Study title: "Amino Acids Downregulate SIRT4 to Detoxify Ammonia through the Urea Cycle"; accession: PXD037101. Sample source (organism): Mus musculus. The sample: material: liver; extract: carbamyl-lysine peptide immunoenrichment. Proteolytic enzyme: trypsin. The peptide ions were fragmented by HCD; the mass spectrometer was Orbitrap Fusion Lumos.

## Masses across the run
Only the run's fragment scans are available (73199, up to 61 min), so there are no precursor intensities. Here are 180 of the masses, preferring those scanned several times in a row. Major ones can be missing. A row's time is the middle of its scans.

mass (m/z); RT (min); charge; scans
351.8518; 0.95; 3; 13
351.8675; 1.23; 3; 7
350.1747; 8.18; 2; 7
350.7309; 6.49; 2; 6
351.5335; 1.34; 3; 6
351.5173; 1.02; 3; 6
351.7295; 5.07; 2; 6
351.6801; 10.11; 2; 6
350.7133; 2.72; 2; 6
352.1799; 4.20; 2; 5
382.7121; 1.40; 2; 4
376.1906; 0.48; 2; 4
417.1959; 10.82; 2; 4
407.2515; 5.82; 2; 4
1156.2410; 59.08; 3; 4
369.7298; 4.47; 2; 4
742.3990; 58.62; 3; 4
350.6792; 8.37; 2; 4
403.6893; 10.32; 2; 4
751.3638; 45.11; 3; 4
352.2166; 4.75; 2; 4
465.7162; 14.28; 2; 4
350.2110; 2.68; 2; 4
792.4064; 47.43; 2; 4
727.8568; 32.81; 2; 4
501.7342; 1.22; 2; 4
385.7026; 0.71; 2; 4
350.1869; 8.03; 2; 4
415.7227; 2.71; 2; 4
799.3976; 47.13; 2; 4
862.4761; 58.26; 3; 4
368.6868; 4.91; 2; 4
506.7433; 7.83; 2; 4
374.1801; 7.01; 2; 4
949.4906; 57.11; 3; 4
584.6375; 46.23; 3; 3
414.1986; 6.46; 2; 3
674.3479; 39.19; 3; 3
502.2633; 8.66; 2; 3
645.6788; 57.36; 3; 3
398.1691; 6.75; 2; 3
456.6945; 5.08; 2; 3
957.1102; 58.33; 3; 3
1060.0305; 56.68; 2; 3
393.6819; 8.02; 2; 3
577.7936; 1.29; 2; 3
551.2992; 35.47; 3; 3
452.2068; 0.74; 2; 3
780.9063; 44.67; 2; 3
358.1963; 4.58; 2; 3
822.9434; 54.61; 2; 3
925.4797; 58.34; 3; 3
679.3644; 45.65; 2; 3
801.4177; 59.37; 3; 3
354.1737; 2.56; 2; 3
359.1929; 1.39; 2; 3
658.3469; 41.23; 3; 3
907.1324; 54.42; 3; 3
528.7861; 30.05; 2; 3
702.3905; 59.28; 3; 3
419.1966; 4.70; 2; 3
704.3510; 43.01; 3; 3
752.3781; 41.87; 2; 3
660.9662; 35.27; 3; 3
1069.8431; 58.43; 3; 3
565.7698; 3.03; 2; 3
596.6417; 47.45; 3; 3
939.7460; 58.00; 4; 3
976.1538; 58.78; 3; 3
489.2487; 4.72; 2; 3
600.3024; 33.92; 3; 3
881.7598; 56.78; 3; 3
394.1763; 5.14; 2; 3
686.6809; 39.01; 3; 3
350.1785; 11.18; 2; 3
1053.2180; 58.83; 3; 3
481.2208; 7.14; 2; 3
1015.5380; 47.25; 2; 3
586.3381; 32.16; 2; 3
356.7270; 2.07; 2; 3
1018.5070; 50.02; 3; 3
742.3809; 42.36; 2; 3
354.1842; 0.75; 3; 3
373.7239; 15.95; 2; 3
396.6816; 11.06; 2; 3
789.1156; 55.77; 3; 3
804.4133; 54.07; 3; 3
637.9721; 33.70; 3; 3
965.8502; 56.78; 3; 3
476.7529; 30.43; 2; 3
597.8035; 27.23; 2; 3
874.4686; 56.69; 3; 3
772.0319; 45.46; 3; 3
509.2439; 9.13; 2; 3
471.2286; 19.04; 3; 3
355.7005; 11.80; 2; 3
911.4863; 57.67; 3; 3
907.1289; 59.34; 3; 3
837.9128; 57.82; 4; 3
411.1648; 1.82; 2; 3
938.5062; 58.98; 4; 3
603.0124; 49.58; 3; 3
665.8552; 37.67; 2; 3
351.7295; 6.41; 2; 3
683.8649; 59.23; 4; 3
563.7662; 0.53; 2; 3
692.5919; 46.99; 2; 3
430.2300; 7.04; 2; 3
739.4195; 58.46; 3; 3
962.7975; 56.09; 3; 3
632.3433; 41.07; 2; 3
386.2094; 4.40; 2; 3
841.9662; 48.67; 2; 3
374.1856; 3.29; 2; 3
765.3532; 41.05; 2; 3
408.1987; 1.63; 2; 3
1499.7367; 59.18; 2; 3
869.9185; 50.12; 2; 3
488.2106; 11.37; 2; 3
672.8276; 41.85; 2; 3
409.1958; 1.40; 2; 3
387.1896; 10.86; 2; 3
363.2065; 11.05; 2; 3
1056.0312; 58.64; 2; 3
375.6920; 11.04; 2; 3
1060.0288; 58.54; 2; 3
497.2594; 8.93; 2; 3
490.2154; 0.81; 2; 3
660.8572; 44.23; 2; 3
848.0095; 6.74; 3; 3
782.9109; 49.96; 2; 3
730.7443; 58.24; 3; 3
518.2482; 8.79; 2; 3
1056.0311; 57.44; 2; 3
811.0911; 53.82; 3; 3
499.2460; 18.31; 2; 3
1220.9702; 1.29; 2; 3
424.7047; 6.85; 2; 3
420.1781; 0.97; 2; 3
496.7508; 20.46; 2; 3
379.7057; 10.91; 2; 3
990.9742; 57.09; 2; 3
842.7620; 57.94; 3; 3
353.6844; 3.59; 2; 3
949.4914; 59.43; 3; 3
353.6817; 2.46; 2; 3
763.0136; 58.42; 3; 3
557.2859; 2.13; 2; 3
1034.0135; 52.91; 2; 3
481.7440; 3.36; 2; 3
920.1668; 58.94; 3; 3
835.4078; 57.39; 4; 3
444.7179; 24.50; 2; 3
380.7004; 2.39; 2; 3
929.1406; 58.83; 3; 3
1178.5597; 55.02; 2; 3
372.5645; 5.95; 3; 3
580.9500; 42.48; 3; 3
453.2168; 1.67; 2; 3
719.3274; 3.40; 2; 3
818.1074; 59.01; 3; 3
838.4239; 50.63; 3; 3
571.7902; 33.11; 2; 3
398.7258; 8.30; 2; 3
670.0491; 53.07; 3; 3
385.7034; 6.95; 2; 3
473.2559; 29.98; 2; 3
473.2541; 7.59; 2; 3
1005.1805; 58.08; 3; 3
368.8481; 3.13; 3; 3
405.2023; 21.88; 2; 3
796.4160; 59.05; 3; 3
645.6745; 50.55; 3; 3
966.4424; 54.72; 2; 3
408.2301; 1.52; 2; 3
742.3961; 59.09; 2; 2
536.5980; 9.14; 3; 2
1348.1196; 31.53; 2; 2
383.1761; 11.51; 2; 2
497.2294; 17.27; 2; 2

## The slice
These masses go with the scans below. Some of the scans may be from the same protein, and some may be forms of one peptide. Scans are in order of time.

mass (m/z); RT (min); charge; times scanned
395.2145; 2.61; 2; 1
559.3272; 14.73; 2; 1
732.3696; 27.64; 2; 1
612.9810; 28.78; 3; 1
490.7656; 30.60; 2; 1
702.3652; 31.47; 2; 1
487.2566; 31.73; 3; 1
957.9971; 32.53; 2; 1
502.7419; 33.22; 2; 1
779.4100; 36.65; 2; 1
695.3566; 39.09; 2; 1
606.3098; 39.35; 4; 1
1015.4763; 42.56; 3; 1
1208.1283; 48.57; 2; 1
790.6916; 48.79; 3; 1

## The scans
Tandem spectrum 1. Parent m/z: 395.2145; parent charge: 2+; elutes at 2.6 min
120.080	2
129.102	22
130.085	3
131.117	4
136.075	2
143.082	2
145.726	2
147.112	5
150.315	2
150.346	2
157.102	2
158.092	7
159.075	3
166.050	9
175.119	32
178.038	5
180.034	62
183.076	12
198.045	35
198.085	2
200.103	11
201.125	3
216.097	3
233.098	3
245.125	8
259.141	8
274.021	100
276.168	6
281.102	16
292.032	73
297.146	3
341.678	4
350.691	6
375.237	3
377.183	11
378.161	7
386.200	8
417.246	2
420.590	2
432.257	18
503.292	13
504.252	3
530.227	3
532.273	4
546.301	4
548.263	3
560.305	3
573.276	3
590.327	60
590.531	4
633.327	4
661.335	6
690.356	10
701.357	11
Peak identities: 175.119 is y1 +R | 276.168 is y2 +T | 375.237 is y3 +V | 432.257 is y4 +G | 503.292 is y5 +A | 590.327 is y6 +S | 200.103 is b2 +AQ | 158.092 is y1-NH3 | 701.357 is y7-NH3 | 350.691 is y7-H2O++ | 183.076 is b2-NH3 | 259.141 is a3 | 216.097 is int(SAG)
Possible identities:
1. AQSAGVTR: secure
Source protein: Calpastatin (Cast, P51125)

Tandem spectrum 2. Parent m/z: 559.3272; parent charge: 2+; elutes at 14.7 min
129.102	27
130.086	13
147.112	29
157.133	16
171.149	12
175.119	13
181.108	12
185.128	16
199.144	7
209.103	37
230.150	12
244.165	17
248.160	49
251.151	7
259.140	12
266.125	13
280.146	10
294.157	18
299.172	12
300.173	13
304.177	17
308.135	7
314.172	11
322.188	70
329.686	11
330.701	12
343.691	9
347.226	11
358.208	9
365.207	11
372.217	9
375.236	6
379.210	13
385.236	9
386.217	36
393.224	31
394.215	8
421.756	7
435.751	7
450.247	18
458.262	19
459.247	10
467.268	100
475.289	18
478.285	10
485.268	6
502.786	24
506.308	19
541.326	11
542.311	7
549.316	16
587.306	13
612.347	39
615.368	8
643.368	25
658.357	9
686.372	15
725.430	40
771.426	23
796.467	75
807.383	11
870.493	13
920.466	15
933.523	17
Peak identities: 147.112 is y1 +K | 248.160 is y2 +T | 347.226 is y3 +V | 475.289 is y4 +Q | 612.347 is y5 +H | 725.430 is y6 +I | 796.467 is y7 +A | 933.523 is y8 +H | 467.268 is y8++ | 502.786 is y9++ +A | 185.128 is b2 +LA | 322.188 is b3 +H | 393.224 is b4 +A | 506.308 is b5 +I | 643.368 is b6 +H | 771.426 is b7 +Q | 386.217 is b7++ | 870.493 is b8 +V | 435.751 is b8++ | 129.102 is y1-H2O | 130.086 is y1-NH3 | 230.150 is y2-H2O | 458.262 is y4-NH3 | 304.177 is b3-H2O | 157.133 is a2 | 615.368 is a6 | 181.108 is int(AH-CO) | 209.103 is int(AH) | 251.151 is int(IH) | 266.125 is int(HQ) | 379.210 is int(IHQ) | 450.247 is int(AIHQ) | 459.247 is int(HAIH)
Possible identities:
1. LAHAIHQVTK: secure
Source protein: Aspartate aminotransferase, mitochondrial (Got2, P05202)

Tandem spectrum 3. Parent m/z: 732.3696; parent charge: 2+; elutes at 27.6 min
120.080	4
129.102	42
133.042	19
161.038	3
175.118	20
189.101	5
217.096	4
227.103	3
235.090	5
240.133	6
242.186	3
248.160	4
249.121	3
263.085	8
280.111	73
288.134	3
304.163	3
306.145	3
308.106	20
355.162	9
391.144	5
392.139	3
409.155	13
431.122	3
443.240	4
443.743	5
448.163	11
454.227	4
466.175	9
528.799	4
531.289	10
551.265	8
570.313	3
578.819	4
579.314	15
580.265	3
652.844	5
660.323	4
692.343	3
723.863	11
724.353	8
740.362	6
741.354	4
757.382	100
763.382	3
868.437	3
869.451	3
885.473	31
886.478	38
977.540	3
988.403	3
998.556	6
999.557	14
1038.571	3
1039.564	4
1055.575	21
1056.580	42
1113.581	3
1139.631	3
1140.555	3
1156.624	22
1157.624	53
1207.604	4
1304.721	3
Peak identities: 175.118 is y1 +R | 304.163 is y2 +E | 531.289 is y4 +QV | 660.323 is y5 +E | 757.382 is y6 +P | 885.473 is y7 +K | 443.240 is y7++ | 998.556 is y8 +L | 1055.575 is y9 +G | 1156.624 is y10 +T | 578.819 is y10++ | 308.106 is b2 +C[+57.0215]F | 409.155 is b3 +T | 466.175 is b4 +G | 740.362 is y6-NH3 | 868.437 is y7-NH3 | 1038.571 is y9-NH3 | 570.313 is y10-NH3++ | 391.144 is b3-H2O | 448.163 is b4-H2O | 133.042 is a1 | 280.111 is a2 | 723.863 is parent-NH3++ | 227.103 is int(PE) | 242.186 is int(LK) | 249.121 is int(FT) | 288.134 is int(FTG-H2O) | 306.145 is int(FTG) | 355.162 is int(PEQ) | 454.227 is int(PEQV) | 120.080 is imm. F
Possible identities:
1. C[+57.0215]FTGLKPEQVER: secure
Source protein: Aspartate aminotransferase, mitochondrial (Got2, P05202)

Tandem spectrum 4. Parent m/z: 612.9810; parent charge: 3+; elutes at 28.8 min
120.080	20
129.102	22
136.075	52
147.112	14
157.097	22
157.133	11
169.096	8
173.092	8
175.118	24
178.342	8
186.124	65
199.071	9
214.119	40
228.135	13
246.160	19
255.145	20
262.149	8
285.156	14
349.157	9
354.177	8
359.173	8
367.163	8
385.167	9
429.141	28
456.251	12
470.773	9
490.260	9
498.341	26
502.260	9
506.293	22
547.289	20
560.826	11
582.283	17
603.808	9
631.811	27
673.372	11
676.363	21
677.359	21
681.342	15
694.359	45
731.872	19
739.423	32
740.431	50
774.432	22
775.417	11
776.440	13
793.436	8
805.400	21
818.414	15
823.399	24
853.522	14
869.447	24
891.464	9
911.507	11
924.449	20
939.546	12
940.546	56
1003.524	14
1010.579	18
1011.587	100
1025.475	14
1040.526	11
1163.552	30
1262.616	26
Peak identities: 175.118 is y1 +R | 818.414 is y7 | 1003.524 is y8 +K[+57.0215] | 502.260 is y8++ | 1163.552 is y9 +C[+57.0215] | 582.283 is y9++ | 1262.616 is y10 +V | 631.811 is y10++ | 681.342 is y11++ +V | 731.872 is y12++ +T | 805.400 is y13++ +F | 869.447 is y15++ +GA | 157.097 is b2 +VG | 228.135 is b3 +A | 823.399 is b15-NH3++ | 129.102 is a2 | 359.173 is int(VVC[+57.0215]) | 120.080 is imm. F
Possible identities:
1. VGAFTVVC[+57.0215]K[+57.0215]DAEEAKR: probable
2. VGAFTVVC[+57.0215]KDAEEAK[+57.0215]R: outside chance
The doubt is over which residue is modified.
Source protein: Aspartate aminotransferase, mitochondrial (Got2, P05202)

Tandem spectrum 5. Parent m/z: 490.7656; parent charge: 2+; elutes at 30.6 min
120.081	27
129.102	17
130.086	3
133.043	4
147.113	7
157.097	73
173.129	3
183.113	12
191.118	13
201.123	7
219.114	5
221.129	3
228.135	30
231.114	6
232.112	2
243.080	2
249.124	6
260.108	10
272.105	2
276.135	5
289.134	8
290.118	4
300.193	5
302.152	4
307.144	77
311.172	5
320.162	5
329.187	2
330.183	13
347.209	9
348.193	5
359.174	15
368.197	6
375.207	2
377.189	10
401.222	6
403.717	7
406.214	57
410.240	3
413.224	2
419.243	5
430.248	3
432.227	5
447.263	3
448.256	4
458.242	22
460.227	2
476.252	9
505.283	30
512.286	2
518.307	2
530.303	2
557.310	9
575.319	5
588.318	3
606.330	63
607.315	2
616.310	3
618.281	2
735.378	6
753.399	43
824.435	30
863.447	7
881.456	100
Against scan 4, this peptide measures about 856.40 Da lighter. Recurring here: scan 4's b2 and b3. Moved by the same mass: that scan's y9 to 307.144 (y2 here), y10 to 406.214 (y3 here).
Peak identities: 147.113 is y1 +K | 307.144 is y2 +C[+57.0215] | 406.214 is y3 +V | 505.283 is y4 +V | 606.330 is y5 +T | 753.399 is y6 +F | 824.435 is y7 +A | 881.456 is y8 +G | 157.097 is b2 +VG | 228.135 is b3 +A | 375.207 is b4 +F | 476.252 is b5 +T | 575.319 is b6 +V | 130.086 is y1-NH3 | 289.134 is y2-H2O | 290.118 is y2-NH3 | 588.318 is y5-H2O | 368.197 is y6-H2O++ | 403.717 is y7-H2O++ | 863.447 is y8-H2O | 432.227 is y8-H2O++ | 458.242 is b5-H2O | 557.310 is b6-H2O | 129.102 is a2 | 347.209 is a4 | 448.256 is a5 | 173.129 is int(TV-CO) | 183.113 is int(TV-H2O) | 191.118 is int(AF-CO) | 201.123 is int(TV) | 219.114 is int(AF) | 221.129 is int(FT-CO) | 231.114 is int(FT-H2O) | 232.112 is int(VC[+57.0215]-CO) | 249.124 is int(FT) | 260.108 is int(VC[+57.0215]) | 276.135 is int(GAF) | 300.193 is int(TVV) | 302.152 is int(AFT-H2O) | 320.162 is int(AFT) | 330.183 is int(FTV-H2O) | 348.193 is int(FTV) | 359.174 is int(VVC[+57.0215]) | 447.263 is int(FTVV) | 460.227 is int(TVVC[+57.0215]) | 120.081 is imm. F | 133.043 is imm. C(cam)
Possible identities:
1. VGAFTVVC[+57.0215]K: secure
Source protein: Aspartate aminotransferase, mitochondrial (Got2, P05202)

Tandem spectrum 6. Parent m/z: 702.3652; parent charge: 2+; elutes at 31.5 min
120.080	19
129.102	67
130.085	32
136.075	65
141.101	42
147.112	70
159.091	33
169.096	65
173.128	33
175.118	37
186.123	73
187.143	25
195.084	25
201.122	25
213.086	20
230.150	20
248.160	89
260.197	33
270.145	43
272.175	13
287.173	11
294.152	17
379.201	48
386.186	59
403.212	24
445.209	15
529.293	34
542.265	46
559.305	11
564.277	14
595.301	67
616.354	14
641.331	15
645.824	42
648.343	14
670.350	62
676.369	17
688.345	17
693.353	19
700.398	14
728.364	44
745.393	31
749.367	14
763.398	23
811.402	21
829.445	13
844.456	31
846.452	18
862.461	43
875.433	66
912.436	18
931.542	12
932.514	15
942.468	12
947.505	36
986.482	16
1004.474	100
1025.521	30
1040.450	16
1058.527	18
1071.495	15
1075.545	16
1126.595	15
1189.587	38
Peak identities: 147.112 is y1 +K | 248.160 is y2 +T | 379.201 is y3 +M | 542.265 is y4 +Y | 641.331 is y5 +V | 728.364 is y6 +S | 875.433 is y7 +F | 1004.474 is y8 +E | 1189.587 is y9 +K[+57.0215] | 595.301 is y9++ | 645.824 is y10++ +T | 529.293 is b4 | 676.369 is b5 +F | 763.398 is b6 +S | 862.461 is b7 +V | 1025.521 is b8 +Y | 129.102 is y1-H2O | 130.085 is y1-NH3 | 230.150 is y2-H2O | 745.393 is b6-H2O | 844.456 is b7-H2O | 187.143 is a2 | 693.353 is parent-H2O++ | 287.173 is int(TK[+57.0215]) | 120.080 is imm. F | 136.075 is imm. Y
Possible identities:
1. LTK[+57.0215]EFSVYMTK: favoured
Source protein: Aspartate aminotransferase, mitochondrial (Got2, P05202), if the peptide is right

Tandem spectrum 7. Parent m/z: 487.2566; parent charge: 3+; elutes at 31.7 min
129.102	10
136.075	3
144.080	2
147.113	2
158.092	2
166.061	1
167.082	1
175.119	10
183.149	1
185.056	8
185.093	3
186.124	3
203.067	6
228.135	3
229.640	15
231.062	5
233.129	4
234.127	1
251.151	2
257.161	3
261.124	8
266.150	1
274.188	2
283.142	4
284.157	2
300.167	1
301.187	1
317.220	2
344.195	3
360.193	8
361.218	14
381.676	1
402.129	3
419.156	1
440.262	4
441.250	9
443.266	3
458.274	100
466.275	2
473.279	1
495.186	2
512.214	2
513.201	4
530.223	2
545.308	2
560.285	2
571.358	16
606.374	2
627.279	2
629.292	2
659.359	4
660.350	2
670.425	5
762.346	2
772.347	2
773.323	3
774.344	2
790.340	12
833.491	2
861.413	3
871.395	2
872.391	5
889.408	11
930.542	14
Peak identities: 175.119 is y1 +R | 274.188 is y2 +V | 361.218 is y3 +S | 458.274 is y4 +P | 229.640 is y4++ | 571.358 is y5 +L | 670.425 is y6 +V | 833.491 is y7 +Y | 930.542 is y8 +P | 231.062 is b2 +DD | 402.129 is b4 +NG | 530.223 is b5 +K | 627.279 is b6 +P | 790.340 is b7 +Y | 889.408 is b8 +V | 158.092 is y1-NH3 | 257.161 is y2-NH3 | 344.195 is y3-NH3 | 440.262 is y4-H2O | 441.250 is y4-NH3 | 512.214 is b5-H2O | 513.201 is b5-NH3 | 871.395 is b8-H2O | 203.067 is a2 | 762.346 is a7 | 861.413 is a8 | 167.082 is int(PS-H2O) | 185.093 is int(PS) | 186.124 is int(GK) | 233.129 is int(PY-CO) | 261.124 is int(PY) | 300.167 is int(NGK) | 360.193 is int(PYV) | 473.279 is int(PYVL) | 136.075 is imm. Y
Possible identities:
1. DDNGKPYVLPSVR: secure
Source protein: Aspartate aminotransferase, mitochondrial (Got2, P05202)

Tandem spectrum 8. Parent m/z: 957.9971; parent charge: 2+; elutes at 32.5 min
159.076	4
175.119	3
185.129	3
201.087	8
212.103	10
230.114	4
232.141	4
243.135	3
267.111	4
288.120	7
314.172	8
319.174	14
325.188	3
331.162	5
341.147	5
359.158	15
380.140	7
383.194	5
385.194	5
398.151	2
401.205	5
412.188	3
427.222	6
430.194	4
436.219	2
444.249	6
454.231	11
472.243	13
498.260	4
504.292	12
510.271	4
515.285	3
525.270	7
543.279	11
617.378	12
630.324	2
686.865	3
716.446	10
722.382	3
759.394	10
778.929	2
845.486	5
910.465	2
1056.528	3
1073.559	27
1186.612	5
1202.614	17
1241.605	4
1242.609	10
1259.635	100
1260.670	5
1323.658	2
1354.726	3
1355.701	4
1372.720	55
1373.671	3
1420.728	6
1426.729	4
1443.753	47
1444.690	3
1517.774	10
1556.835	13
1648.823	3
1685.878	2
Peak identities: 175.119 is y1 +R | 232.141 is y2 +G | 319.174 is y3 +S | 504.292 is y4 +K[+57.0215] | 617.378 is y5 +L | 716.446 is y6 +V | 845.486 is y7 +E | 1073.559 is y9 +NN | 1202.614 is y10 +E | 1259.635 is y11 +G | 630.324 is y11++ | 1372.720 is y12 +L | 686.865 is y12++ | 1443.753 is y13 +A | 722.382 is y13++ | 1556.835 is y14 +L | 778.929 is y14++ | 1685.878 is y15 +E | 159.076 is b2 +AS | 230.114 is b3 +A | 359.158 is b4 +E | 472.243 is b5 +L | 543.279 is b6 +A | 1056.528 is y9-NH3 | 1241.605 is y11-H2O | 1242.609 is y11-NH3 | 1354.726 is y12-H2O | 1355.701 is y12-NH3 | 1426.729 is y13-NH3 | 212.103 is b3-H2O | 341.147 is b4-H2O | 454.231 is b5-H2O | 525.270 is b6-H2O | 331.162 is a4 | 444.249 is a5 | 515.285 is a6 | 185.129 is int(LA) | 201.087 is int(AE) | 243.135 is int(EL) | 288.120 is int(SAE) | 314.172 is int(AEL) | 401.205 is int(SAEL)
Possible identities:
1. ASAELALGENNEVLK[+57.0215]SGR: probable
Source protein: Aspartate aminotransferase, mitochondrial (Got2, P05202)

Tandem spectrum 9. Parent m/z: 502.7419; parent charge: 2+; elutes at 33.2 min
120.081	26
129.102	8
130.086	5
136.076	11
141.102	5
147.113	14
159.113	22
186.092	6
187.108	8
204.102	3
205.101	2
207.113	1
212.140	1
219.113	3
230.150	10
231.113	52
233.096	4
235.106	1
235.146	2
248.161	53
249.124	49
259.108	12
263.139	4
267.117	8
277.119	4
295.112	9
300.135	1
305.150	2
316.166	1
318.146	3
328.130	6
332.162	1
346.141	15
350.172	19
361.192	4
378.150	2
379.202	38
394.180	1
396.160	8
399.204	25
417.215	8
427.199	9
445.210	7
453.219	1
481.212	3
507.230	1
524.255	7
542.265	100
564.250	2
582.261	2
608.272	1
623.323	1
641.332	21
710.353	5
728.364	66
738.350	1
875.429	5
Peak identities: 147.113 is y1 +K | 248.161 is y2 +T | 379.202 is y3 +M | 542.265 is y4 +Y | 641.332 is y5 +V | 728.364 is y6 +S | 875.429 is y7 +F | 277.119 is b2 +EF | 129.102 is y1-H2O | 130.086 is y1-NH3 | 230.150 is y2-H2O | 361.192 is y3-H2O | 524.255 is y4-H2O | 623.323 is y5-H2O | 710.353 is y6-H2O | 259.108 is b2-H2O | 346.141 is b3-H2O | 445.210 is b4-H2O | 608.272 is b5-H2O | 249.124 is a2 | 159.113 is int(SV-CO) | 187.108 is int(SV) | 205.101 is int(MT-CO) | 207.113 is int(FS-CO) | 233.096 is int(MT) | 235.106 is int(FS) | 235.146 is int(VY-CO) | 263.139 is int(VY) | 267.117 is int(YM-CO) | 295.112 is int(YM) | 332.162 is int(SVY-H2O) | 350.172 is int(SVY) | 378.150 is int(YMT-H2O) | 394.180 is int(VYM) | 396.160 is int(YMT) | 481.212 is int(SVYM) | 120.081 is imm. F | 136.076 is imm. Y
Possible identities:
1. EFSVYMTK: secure
Source protein: Aspartate aminotransferase, mitochondrial (Got2, P05202)

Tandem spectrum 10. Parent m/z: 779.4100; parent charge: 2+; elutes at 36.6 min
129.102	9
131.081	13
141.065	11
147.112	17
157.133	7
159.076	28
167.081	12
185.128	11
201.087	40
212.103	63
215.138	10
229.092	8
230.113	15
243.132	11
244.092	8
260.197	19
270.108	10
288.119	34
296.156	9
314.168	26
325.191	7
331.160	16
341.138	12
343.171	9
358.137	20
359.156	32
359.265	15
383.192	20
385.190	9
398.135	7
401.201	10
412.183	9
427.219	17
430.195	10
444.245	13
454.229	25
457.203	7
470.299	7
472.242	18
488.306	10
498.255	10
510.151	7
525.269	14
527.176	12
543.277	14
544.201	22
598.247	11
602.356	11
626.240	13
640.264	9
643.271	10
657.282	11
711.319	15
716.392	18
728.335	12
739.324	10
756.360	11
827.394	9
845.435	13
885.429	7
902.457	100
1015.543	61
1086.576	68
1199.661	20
Against scan 8, this peptide measures about 357.17 Da lighter. Recurring here: that scan's b2, b3, b4, b5 and b6. Moved by the same mass: that scan's y4 to 147.112 (y1 here), y5 to 260.197 (y2 here), y6 to 359.265 (y3 here), y7 to 488.306 (y4 here), y9 to 716.392 (y6 here).
Peak identities: 147.112 is y1 +K | 260.197 is y2 +L | 359.265 is y3 +V | 488.306 is y4 +E | 602.356 is y5 +N | 716.392 is y6 +N | 845.435 is y7 +E | 902.457 is y8 +G | 1015.543 is y9 +L | 1086.576 is y10 +A | 1199.661 is y11 +L | 159.076 is b2 +AS | 230.113 is b3 +A | 359.156 is b4 +E | 472.242 is b5 +L | 543.277 is b6 +A | 129.102 is y1-H2O | 470.299 is y4-H2O | 885.429 is y8-NH3 | 141.065 is b2-H2O | 212.103 is b3-H2O | 454.229 is b5-H2O | 525.269 is b6-H2O | 131.081 is a2 | 331.160 is a4 | 444.245 is a5 | 157.133 is int(LA-CO) | 185.128 is int(LA) | 201.087 is int(AE) | 215.138 is int(EL-CO) | 229.092 is int(NN) | 243.132 is int(EL) | 244.092 is int(EN) | 270.108 is int(SAE-H2O) | 288.119 is int(SAE) | 314.168 is int(AEL) | 358.137 is int(ENN) | 401.201 is int(SAEL) | 457.203 is int(NNEV)
Possible identities:
1. ASAELALGENNEVLK: secure
Source protein: Aspartate aminotransferase, mitochondrial (Got2, P05202)

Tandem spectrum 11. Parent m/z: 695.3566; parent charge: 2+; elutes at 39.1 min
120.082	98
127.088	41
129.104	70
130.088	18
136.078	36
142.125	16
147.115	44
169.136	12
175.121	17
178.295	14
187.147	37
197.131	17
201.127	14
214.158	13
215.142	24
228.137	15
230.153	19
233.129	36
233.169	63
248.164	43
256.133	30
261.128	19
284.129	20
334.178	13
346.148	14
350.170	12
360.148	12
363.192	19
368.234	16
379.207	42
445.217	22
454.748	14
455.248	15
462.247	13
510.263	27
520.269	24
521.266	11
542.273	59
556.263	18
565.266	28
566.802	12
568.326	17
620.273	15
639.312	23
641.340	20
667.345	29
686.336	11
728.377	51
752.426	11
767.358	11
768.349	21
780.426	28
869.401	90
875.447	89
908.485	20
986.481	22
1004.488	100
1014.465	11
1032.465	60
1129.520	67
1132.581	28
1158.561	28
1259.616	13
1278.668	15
Against scan 9, this peptide measures about 385.23 Da heavier. Shared peaks include scan 9's y1, y2, y3, y4, y5, y6 and y7.
Peak identities: 147.115 is y1 +K | 248.164 is y2 +T | 379.207 is y3 +M | 542.273 is y4 +Y | 641.340 is y5 +V | 728.377 is y6 +S | 875.447 is y7 +F | 1004.488 is y8 +E | 215.142 is b2 +LT | 129.104 is y1-H2O | 130.088 is y1-NH3 | 230.153 is y2-H2O | 986.481 is y8-H2O | 1158.561 is y9-NH3 | 1259.616 is y10-NH3 | 197.131 is b2-H2O | 368.234 is b3-H2O | 187.147 is a2 | 334.178 is int(FSV) | 120.082 is imm. F | 136.078 is imm. Y
Possible identities:
1. LTK[+43.0058]EFSVYMTK: probable
Source protein: Aspartate aminotransferase, mitochondrial (Got2, P05202)

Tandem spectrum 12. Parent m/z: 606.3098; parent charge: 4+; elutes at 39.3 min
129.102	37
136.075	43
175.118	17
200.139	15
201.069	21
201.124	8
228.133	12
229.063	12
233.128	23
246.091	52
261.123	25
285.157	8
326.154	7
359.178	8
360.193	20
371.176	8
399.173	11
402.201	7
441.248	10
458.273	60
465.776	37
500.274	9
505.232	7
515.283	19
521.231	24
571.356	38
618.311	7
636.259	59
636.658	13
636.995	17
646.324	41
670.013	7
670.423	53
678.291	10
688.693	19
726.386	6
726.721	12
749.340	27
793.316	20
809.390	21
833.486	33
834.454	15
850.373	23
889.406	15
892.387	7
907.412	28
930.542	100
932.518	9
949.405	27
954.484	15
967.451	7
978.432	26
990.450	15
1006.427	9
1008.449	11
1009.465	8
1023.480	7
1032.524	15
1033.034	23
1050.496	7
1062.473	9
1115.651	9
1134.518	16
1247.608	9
Against scan 7, the neutral mass is about 962.46 Da heavier. Shared peaks include scan 7's y1, y4, y5, y6, y7 and y8.
Peak identities: 175.118 is y1 +R | 458.273 is y4 +PSV | 571.356 is y5 +L | 670.423 is y6 +V | 833.486 is y7 +Y | 930.542 is y8 +P | 465.776 is y8++ | 1115.651 is y10 +GK | 954.484 is y17++ | 636.658 is y17+++ | 1032.524 is y19++ +GV | 688.693 is y19+++ | 726.386 is y20+++ +L | 246.091 is b2 +MN | 359.178 is b3 +L | 441.248 is y4-NH3 | 229.063 is b2-NH3 | 399.173 is b4-NH3 | 200.139 is int(NL-CO) | 228.133 is int(NL) | 233.128 is int(PY-CO) | 261.123 is int(PY) | 285.157 is int(NLG) | 360.193 is int(PYV) | 136.075 is imm. Y | 636.995 is y17+++ 13C | 726.721 is y20+++ 13C | 1033.034 is y19++ 13C
Possible identities:
1. MNLGVGAYRDDN[+0.9840]GKPYVLPSVR: favoured
Source protein: Aspartate aminotransferase, mitochondrial (Got2, P05202), if the peptide is right

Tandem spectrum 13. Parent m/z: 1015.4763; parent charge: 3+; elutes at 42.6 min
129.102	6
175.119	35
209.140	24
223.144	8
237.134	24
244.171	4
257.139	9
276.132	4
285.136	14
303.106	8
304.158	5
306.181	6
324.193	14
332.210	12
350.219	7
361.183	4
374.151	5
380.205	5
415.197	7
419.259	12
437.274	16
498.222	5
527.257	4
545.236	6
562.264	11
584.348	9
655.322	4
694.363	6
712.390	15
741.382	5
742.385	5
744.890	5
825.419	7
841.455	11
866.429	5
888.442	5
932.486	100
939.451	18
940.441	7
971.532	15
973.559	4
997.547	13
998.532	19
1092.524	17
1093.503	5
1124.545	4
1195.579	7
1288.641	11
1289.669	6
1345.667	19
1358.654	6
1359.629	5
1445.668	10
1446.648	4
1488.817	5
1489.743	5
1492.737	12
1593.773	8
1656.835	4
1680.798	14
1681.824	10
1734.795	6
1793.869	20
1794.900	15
Peak identities: 175.119 is y1 +R | 304.158 is y2 +E | 361.183 is y3 +G | 694.363 is y6 +GLY | 1124.545 is y9 +K[+57.0215]NM | 1195.579 is y10 +A | 1358.654 is y11 +Y | 1445.668 is y12 +S | 285.136 is b2 +HF | 527.257 is b4 +IE | 655.322 is b5 +Q | 825.419 is b7 +GI | 939.451 is b8 +N | 380.205 is b3-H2O | 257.139 is a2
Possible identities:
1. HFIEQGINVC[+57.0215]LC[+57.0215]QSYAK[+57.0215]NMGLYGER: uncertain
2. HFIEQGINVC[+57.0215]LC[+57.0215]QSYAKNM[+57.0215]GLYGER: outside chance
The doubt is over which residue is modified.
Source protein: Aspartate aminotransferase, mitochondrial (Got2, P05202), if the peptide is right

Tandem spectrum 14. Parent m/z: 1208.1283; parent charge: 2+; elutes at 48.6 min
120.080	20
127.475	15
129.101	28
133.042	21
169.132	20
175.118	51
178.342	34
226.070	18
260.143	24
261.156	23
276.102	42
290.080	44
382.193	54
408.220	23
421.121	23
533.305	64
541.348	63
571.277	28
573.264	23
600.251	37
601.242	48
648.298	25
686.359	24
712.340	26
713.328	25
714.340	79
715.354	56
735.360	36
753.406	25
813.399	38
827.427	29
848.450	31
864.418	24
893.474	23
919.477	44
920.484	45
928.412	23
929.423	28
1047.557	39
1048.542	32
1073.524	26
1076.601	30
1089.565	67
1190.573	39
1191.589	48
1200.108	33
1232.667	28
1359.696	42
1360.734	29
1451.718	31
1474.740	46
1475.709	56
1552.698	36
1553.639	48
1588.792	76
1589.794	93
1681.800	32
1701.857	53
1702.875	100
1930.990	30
Peak identities: 175.118 is y1 +R | 533.305 is y5 | 735.360 is y7 +SD | 848.450 is y8 +L | 919.477 is y9 +A | 1047.557 is y10 +Q | 1359.696 is y13 +QAL | 1474.740 is y14 +D | 1588.792 is y15 +N | 1701.857 is y16 +I | 920.484 is y9 13C | 1589.794 is y15 13C | 1702.875 is y16 13C
Possible identities:
1. KVEEEVINDQALQALSDSLGTR: probable
Source protein: Calpastatin (Cast, P51125)

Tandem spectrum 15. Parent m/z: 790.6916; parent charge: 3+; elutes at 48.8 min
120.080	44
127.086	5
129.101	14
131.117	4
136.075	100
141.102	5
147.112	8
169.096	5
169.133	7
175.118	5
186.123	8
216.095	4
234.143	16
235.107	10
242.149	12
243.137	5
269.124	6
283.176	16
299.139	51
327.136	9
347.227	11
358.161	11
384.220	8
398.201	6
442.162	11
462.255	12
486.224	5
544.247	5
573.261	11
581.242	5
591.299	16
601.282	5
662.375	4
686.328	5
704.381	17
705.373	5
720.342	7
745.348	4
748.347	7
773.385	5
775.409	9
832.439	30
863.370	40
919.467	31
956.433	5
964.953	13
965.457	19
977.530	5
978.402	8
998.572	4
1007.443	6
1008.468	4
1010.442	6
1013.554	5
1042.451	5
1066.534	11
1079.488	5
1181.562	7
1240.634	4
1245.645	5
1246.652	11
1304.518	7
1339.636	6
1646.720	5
Peak identities: 147.112 is y1 +K | 234.143 is y2 +S | 347.227 is y3 +I | 462.255 is y4 +D | 591.299 is y5 +E | 704.381 is y6 +L | 775.409 is y7 +A | 832.439 is y8 +G | 919.467 is y9 +S | 1066.534 is y10 +F | 1181.562 is y11 +D | 1646.720 is y15 | 964.953 is y17++ +PK[+57.0215] | 327.136 is b2 +YY | 442.162 is b3 +D | 1304.518 is b10 | 129.101 is y1-H2O | 956.433 is y17-NH3++ | 299.139 is a2 | 216.095 is int(SGA) | 235.107 is int(FS) | 242.149 is int(GAL) | 283.176 is int(PK[+57.0215]) | 358.161 is int(LED) | 384.220 is int(PK[+57.0215]T) | 398.201 is int(DPK[+57.0215]) | 120.080 is imm. F | 136.075 is imm. Y | 965.457 is y17++ 13C
Possible identities:
1. YYDPK[+57.0215]TC[+57.0215]GFDFSGALEDISK: favoured
Source protein: Aspartate aminotransferase, mitochondrial (Got2, P05202), if the peptide is right

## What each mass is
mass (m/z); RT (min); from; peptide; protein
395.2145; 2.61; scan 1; AQSAGVTR; Cast
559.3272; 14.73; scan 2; LAHAIHQVTK; Got2
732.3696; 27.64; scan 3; C[+57.0215]FTGLKPEQVER; Got2
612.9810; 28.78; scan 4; VGAFTVVC[+57.0215]K[+57.0215]DAEEAKR (site uncertain); Got2
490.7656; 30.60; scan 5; VGAFTVVC[+57.0215]K; Got2
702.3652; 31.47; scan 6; LTK[+57.0215]EFSVYMTK (uncertain); Got2, if the peptide is right
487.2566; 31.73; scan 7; DDNGKPYVLPSVR; Got2
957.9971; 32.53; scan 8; ASAELALGENNEVLK[+57.0215]SGR; Got2
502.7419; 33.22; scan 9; EFSVYMTK; Got2
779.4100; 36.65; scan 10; ASAELALGENNEVLK; Got2
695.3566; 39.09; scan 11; LTK[+43.0058]EFSVYMTK; Got2
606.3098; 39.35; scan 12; MNLGVGAYRDDN[+0.9840]GKPYVLPSVR (uncertain); Got2, if the peptide is right
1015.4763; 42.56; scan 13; HFIEQGINVC[+57.0215]LC[+57.0215]QSYAK[+57.0215]NMGLYGER (uncertain); Got2, if the peptide is right
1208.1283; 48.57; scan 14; KVEEEVINDQALQALSDSLGTR; Cast
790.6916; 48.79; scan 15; YYDPK[+57.0215]TC[+57.0215]GFDFSGALEDISK (uncertain); Got2, if the peptide is right

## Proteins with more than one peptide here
- Scans 1 and 14: 2 peptides of Calpastatin (Cast, P51125). These scans cover residues 342-349 and 360-381 of its 788 residues.
- Scans 2, 3, 4, 5, 7, 8, 9, 10 and 11: 9 peptides of Aspartate aminotransferase, mitochondrial (Got2, P05202). These scans cover residues 69-81, 108-125, 288-303, 382-404 and 421-430 of its 430 residues. Scans 6, 12, 13 and 15 may belong here too.